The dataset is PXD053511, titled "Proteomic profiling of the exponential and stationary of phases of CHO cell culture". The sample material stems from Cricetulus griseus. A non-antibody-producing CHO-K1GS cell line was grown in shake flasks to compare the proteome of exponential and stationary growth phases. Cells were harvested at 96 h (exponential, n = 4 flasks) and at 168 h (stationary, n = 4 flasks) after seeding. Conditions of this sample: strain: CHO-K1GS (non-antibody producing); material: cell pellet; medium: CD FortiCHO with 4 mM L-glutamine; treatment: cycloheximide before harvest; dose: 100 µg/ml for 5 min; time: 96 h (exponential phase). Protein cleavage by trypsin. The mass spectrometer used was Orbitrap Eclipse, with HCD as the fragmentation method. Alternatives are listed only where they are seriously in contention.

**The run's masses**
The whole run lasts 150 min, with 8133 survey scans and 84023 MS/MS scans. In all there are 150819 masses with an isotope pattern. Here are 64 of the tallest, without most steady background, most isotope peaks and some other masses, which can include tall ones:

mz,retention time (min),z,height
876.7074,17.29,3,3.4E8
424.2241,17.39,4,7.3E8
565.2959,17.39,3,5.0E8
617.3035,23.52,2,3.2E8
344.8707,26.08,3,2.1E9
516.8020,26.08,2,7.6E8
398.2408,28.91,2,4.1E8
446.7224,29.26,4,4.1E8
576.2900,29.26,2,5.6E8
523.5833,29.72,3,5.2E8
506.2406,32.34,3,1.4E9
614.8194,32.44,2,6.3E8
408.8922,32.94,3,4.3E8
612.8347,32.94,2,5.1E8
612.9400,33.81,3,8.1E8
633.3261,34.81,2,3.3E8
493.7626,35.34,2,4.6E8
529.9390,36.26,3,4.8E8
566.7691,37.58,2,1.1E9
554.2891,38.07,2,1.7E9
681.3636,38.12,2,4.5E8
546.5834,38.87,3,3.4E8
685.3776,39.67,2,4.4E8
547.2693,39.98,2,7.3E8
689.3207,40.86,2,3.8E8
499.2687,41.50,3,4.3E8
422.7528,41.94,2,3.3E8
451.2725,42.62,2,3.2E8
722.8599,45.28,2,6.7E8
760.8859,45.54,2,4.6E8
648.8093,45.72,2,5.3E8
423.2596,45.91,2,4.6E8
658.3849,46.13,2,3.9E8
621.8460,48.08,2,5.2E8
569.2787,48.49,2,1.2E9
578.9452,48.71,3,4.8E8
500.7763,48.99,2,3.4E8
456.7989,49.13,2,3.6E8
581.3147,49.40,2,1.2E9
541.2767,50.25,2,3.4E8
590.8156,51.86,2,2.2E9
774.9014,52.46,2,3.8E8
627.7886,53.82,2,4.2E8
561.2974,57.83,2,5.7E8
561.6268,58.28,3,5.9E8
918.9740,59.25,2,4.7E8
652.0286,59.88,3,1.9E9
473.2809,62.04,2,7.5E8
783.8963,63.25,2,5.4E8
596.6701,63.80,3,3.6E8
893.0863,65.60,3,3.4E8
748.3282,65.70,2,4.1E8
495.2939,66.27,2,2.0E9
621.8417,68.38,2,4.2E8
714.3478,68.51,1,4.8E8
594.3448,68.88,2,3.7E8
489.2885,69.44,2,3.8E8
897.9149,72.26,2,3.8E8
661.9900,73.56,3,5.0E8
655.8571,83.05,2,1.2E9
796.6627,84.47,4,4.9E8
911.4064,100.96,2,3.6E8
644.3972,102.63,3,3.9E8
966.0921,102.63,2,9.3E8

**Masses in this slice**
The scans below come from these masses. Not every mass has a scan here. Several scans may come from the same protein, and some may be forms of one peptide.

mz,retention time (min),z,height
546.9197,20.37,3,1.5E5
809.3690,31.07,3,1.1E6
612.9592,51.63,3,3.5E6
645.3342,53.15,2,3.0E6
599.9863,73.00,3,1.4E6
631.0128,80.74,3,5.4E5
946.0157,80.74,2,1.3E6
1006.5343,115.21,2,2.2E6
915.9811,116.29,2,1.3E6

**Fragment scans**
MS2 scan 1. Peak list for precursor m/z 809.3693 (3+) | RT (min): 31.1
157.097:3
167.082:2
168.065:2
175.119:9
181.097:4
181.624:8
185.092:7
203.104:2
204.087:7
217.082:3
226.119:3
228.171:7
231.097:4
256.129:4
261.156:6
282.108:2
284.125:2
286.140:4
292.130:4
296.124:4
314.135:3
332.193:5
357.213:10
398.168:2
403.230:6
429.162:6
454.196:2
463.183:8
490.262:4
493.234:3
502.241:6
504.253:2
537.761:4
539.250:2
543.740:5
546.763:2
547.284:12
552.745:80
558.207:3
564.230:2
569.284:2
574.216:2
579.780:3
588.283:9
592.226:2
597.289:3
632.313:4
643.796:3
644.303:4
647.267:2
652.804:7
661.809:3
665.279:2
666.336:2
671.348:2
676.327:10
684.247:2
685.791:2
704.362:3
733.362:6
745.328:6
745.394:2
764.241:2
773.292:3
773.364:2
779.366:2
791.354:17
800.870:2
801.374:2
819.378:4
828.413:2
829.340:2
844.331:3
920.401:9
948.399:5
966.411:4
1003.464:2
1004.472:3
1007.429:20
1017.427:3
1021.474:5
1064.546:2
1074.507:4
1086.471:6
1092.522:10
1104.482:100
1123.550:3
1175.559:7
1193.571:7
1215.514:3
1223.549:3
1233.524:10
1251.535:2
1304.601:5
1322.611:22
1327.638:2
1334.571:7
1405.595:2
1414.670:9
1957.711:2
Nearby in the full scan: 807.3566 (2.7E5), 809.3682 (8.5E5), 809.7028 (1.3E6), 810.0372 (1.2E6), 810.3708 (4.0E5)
Top hit: VKEPSYDTTATEPSEDEGSAANK
ID confidence: firm
Annotated peaks:
261.156 → y2 +NK
332.193 → y3 +A
403.230 → y4 +A
490.262 → y5 +S
547.284 → y6 +G
676.327 → y7 +E
791.354 → y8 +D
920.401 → y9 +E
1007.429 → y10 +S
1104.482 → y11 +P
552.745 → y11^2
1233.524 → y12 +E
1334.571 → y13 +T
228.171 → b2 +VK
357.213 → b3 +E
704.362 → b6 +PSY
1092.522 → b10
546.763 → b10^2
1193.571 → b11 +T
597.289 → b11^2
1322.611 → b12 +E
661.809 → b12^2
1086.471 → y11-H2O
543.740 → y11-H2O^2
1215.514 → y12-H2O
801.374 → b7-H2O
1003.464 → b9-H2O
502.241 → b9-H2O^2
1074.507 → b10-H2O
537.761 → b10-H2O^2
1175.559 → b11-H2O
588.283 → b11-H2O^2
1304.601 → b12-H2O
652.804 → b12-H2O^2
157.097 → internal PS-CO
167.082 → internal PS-H2O
185.092 → internal PS
203.104 → internal TT
217.082 → internal DT
231.097 → internal TE
296.124 → internal EPS-H2O
314.135 → internal EPS
429.162 → internal PSED
463.183 → internal PSYD
558.207 → internal PSEDE
564.230 → internal PSYDT
665.279 → internal PSYDTT

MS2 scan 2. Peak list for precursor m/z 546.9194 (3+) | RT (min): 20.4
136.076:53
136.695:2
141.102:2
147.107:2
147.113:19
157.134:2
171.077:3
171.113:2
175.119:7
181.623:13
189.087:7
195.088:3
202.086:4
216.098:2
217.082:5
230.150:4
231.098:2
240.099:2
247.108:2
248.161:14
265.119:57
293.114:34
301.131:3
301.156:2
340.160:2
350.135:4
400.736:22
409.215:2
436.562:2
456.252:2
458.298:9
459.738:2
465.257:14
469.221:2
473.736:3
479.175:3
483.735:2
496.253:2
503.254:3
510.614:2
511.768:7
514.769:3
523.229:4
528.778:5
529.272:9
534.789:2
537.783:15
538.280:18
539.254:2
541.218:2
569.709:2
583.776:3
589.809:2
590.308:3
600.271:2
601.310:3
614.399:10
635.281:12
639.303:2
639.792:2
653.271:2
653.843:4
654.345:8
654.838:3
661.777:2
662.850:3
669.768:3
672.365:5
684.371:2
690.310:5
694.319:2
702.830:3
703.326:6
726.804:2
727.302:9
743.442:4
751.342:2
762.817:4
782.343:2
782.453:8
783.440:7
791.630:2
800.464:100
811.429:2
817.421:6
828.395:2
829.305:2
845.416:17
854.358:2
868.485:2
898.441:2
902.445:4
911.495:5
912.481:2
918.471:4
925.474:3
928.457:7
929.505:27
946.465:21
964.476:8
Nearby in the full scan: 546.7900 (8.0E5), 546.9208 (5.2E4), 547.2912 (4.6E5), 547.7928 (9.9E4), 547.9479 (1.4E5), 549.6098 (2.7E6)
Top hit: unassigned

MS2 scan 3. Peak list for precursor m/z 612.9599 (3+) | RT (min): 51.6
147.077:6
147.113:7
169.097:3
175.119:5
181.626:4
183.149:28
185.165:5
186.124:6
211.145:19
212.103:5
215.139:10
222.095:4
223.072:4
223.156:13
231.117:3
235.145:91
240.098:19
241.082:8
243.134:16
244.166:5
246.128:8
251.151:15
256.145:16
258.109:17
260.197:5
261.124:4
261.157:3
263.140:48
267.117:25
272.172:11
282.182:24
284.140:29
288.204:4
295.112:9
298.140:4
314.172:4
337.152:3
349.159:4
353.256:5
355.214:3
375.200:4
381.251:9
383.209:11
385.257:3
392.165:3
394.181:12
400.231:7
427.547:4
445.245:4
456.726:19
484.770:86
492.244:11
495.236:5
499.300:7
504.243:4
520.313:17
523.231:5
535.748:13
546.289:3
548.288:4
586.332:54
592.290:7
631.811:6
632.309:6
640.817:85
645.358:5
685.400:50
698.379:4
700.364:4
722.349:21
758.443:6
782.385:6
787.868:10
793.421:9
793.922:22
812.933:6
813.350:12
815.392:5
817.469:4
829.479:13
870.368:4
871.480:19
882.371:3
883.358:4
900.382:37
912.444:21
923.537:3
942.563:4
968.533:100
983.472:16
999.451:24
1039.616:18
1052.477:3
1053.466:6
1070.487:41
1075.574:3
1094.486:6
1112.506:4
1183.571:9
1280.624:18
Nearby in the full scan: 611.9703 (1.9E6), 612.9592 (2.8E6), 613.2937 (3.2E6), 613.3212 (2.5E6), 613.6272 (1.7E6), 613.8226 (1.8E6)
Top hit: YVMYPIAVSGDHENNK
ID confidence: firm
Annotated peaks:
147.113 → y1 +K
261.157 → y2 +N
375.200 → y3 +N
504.243 → y4 +E
813.350 → y7 +GDH
900.382 → y8 +S
999.451 → y9 +V
1070.487 → y10 +A
535.748 → y10^2
1183.571 → y11 +I
592.290 → y11^2
1280.624 → y12 +P
640.817 → y12^2
722.349 → y13^2 +Y
787.868 → y14^2 +M
263.140 → b2 +YV
394.181 → b3 +M
882.371 → y8-H2O
883.358 → y8-NH3
1052.477 → y10-H2O
1053.466 → y10-NH3
631.811 → y12-H2O^2
632.309 → y12-NH3^2
235.145 → a2
282.182 → internal PIA
381.251 → internal PIAV
392.165 → internal MYP
445.245 → internal YPIA
Apparently also in the isolation window: EQPWVSVQPR/2 at m/z 613.32, with y1 175.119, b2 258.109, y2 272.172, y3 400.231, y4 499.300, y5 586.332, y6 685.400, y7 871.480, y8 968.533

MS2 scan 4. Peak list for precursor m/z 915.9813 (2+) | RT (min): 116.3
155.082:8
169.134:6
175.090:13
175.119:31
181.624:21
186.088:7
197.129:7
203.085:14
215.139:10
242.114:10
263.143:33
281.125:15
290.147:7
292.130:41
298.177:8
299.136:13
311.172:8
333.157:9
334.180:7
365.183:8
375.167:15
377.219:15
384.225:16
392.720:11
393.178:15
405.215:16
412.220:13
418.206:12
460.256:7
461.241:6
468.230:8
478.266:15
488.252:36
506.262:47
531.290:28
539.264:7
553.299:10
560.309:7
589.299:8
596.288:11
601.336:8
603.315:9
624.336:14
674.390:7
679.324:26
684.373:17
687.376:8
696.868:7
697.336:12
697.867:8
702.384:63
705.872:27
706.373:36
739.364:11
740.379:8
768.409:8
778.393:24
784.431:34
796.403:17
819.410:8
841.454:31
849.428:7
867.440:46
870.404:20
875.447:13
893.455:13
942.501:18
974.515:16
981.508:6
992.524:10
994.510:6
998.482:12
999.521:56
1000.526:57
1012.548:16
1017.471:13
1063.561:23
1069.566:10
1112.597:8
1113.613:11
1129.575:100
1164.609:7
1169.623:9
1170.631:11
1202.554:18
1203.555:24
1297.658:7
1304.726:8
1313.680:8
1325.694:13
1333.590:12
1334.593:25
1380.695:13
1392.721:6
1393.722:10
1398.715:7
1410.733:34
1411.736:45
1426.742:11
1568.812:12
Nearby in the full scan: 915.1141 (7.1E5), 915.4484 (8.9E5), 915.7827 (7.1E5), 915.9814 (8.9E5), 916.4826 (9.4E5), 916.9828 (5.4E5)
Top hit: not identified

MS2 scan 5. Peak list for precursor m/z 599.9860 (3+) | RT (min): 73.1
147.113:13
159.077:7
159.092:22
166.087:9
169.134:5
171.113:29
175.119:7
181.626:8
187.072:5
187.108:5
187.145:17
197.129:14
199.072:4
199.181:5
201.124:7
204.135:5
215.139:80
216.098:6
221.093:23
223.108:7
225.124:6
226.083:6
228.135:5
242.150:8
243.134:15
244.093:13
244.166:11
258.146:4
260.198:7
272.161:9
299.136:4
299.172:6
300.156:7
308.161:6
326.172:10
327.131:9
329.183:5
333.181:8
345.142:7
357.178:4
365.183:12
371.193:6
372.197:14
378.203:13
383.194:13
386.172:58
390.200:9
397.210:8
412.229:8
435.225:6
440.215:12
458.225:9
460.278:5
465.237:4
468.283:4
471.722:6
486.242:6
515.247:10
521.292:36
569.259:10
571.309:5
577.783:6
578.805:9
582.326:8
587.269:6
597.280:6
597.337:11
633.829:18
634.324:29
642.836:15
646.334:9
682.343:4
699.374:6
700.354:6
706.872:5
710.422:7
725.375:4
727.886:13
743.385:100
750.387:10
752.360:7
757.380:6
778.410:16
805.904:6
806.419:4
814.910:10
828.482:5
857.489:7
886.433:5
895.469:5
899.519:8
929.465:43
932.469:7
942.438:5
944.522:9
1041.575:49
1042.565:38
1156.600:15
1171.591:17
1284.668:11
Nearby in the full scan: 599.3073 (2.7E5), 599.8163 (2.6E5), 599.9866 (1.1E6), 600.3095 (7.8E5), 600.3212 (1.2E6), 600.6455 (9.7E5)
Top hit: EITGIQDPSFLHEALK
ID confidence: firm
Annotated peaks:
147.113 → y1 +K
260.198 → y2 +L
460.278 → y4 +EA
597.337 → y5 +H
299.172 → y5^2
710.422 → y6 +L
857.489 → y7 +F
944.522 → y8 +S
1041.575 → y9 +P
521.292 → y9^2
1156.600 → y10 +D
578.805 → y10^2
1284.668 → y11 +Q
642.836 → y11^2
699.374 → y12^2 +I
727.886 → y13^2 +G
778.410 → y14^2 +T
243.134 → b2 +EI
757.380 → b7
633.829 → y11-H2O^2
634.324 → y11-NH3^2
225.124 → b2-H2O
326.172 → b3-H2O
383.194 → b4-H2O
215.139 → a2
272.161 → internal ITG
357.178 → internal IQD
Apparently also in the isolation window: AVESGALELWPSFHQK/3 at m/z 600.31, with b2 171.113, b3 300.156, y3 412.229, b6 515.247, y5 646.334, y6 743.385, y7 929.465, y9 1171.591

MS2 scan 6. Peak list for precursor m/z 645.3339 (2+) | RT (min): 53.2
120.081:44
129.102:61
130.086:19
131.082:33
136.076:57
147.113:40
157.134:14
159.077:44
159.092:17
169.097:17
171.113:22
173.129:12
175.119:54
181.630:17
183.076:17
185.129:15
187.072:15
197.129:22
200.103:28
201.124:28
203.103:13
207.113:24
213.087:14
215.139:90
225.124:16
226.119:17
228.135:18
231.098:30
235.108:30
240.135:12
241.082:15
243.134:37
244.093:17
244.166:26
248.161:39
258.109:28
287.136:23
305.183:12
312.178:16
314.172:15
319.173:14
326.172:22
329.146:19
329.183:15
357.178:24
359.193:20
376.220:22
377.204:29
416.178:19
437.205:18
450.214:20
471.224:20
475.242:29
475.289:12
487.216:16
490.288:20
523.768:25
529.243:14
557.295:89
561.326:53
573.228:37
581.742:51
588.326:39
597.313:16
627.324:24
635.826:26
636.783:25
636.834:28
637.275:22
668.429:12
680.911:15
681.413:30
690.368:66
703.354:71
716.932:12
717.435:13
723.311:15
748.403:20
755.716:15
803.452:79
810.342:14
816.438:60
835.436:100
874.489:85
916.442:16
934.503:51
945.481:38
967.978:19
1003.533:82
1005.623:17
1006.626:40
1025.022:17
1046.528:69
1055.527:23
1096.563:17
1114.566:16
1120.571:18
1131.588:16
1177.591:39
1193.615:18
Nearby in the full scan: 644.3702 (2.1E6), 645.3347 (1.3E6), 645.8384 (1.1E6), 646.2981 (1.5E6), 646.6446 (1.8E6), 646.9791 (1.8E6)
Top hit: SAQEALEAIETK
ID confidence: firm
Annotated peaks:
147.113 → y1 +K
248.161 → y2 +T
377.204 → y3 +E
490.288 → y4 +I
561.326 → y5 +A
690.368 → y6 +E
803.452 → y7 +L
874.489 → y8 +A
1003.533 → y9 +E
1131.588 → y10 +Q
159.077 → b2 +SA
287.136 → b3 +Q
416.178 → b4 +E
487.216 → b5 +A
129.102 → y1-H2O
130.086 → y1-NH3
359.193 → y3-H2O
1114.566 → y10-NH3
557.295 → y10-H2O^2
131.082 → a2
314.172 → internal EAL
329.146 → internal AQE

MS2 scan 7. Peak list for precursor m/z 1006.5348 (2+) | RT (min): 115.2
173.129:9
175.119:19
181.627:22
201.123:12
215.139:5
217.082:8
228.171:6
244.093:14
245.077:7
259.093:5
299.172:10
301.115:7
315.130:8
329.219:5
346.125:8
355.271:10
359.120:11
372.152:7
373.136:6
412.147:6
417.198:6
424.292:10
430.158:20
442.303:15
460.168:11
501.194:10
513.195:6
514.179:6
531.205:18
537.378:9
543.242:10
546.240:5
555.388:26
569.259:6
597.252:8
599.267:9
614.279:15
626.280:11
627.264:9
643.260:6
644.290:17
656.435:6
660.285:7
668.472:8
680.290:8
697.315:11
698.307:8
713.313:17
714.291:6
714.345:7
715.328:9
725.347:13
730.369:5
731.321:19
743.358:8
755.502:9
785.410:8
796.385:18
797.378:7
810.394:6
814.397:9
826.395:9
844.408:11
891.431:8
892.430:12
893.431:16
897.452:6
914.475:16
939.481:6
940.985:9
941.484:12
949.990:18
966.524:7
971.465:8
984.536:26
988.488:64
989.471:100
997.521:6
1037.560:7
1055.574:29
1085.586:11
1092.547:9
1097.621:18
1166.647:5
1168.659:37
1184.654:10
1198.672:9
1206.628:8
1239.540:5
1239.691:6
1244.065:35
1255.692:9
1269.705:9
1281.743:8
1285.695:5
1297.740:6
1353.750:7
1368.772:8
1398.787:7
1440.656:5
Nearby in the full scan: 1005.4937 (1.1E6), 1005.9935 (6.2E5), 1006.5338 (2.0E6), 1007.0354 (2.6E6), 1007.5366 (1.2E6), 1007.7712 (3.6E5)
Top hit: SGVEAALSELKEAEPEKPK
ID confidence: tentative
Annotated peaks:
1055.574 → y9
1168.659 → y10 +L
844.408 → b9
1085.586 → b11 +LK
1037.560 → y9-H2O
826.395 → b9-H2O
939.481 → b10-H2O
997.521 → precursor-H2O^2

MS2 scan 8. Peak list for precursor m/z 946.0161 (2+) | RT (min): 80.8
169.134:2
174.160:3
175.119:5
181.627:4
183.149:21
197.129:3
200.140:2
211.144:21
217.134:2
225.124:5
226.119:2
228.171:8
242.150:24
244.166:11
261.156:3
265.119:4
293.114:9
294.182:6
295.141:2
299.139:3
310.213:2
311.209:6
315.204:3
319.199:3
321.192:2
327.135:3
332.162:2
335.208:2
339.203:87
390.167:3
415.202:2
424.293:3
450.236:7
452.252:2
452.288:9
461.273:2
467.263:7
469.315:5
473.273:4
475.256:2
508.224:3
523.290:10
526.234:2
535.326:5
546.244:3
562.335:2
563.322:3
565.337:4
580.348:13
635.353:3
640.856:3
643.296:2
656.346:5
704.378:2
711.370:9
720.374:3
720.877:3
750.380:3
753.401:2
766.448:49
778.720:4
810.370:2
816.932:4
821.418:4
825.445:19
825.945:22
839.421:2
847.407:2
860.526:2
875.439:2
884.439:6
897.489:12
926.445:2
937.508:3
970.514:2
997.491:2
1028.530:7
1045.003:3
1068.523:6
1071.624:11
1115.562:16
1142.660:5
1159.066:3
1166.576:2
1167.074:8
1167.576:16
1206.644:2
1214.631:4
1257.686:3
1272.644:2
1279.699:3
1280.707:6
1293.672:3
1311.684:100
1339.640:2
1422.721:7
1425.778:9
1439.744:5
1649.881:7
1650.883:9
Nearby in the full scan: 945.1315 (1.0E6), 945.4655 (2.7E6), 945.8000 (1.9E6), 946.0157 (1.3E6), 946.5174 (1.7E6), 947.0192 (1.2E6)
Top hit: LQPLQPVSMMPPVSAAPK
ID confidence: firm
Annotated peaks:
244.166 → y2 +PK
315.204 → y3 +A
473.273 → y5 +SA
766.448 → y8 +PPV
897.489 → y9 +M
1028.530 → y10 +M
1115.562 → y11 +S
1214.631 → y12 +V
1311.684 → y13 +P
656.346 → y13^2
1439.744 → y14 +Q
720.374 → y14^2
1649.881 → y16 +PL
825.445 → y16^2
242.150 → b2 +LQ
339.203 → b3 +P
452.288 → b4 +L
580.348 → b5 +Q
1293.672 → y13-H2O
1422.721 → y14-NH3
711.370 → y14-H2O^2
816.932 → y16-NH3^2
225.124 → b2-NH3
321.192 → b3-H2O
562.335 → b5-H2O
563.322 → b5-NH3
311.209 → a3
424.293 → a4
937.508 → precursor-NH3^2
169.134 → internal PV-CO
183.149 → internal PL-CO
197.129 → internal PV
211.144 → internal PL
226.119 → internal QP
294.182 → internal PPV
415.202 → internal PVSM
452.252 → internal PPVSA
467.263 → internal QPLQ
523.290 → internal PPVSAA
535.326 → internal PLQPV
546.244 → internal PVSMM
643.296 → internal PVSMMP
720.877 → y14^2 isotope
825.945 → y16^2 isotope
1650.883 → y16 isotope

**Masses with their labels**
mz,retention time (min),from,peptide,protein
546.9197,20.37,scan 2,unlabelled,-
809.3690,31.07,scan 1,VKEPSYDTTATEPSEDEGSAANK,Usp28
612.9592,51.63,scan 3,YVMYPIAVSGDHENNK,Adam17
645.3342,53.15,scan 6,SAQEALEAIETK,Xpot
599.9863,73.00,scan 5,EITGIQDPSFLHEALK,Usp28
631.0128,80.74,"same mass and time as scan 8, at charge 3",LQPLQPVSMMPPVSAAPK,Adam17
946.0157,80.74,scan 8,LQPLQPVSMMPPVSAAPK,Adam17
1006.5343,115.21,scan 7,SGVEAALSELKEAEPEKPK (only a guess),"Usp28, if the peptide is right"
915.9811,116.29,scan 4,unlabelled,-

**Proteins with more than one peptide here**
- Scans 1 and 5: 2 peptides of Ubiquitin carboxyl-terminal hydrolase 28 (Usp28, A0A9J7JN87). These scans cover residues 30-45 and 63-85 of its 1143 residues. Scan 7 may belong here too.
- Scans 3 and 8: 2 peptides of Disintegrin and metalloproteinase domain-containing protein 17 (Adam17, Q6W3F8). These scans cover residues 433-448 and 739-756 of its 827 residues.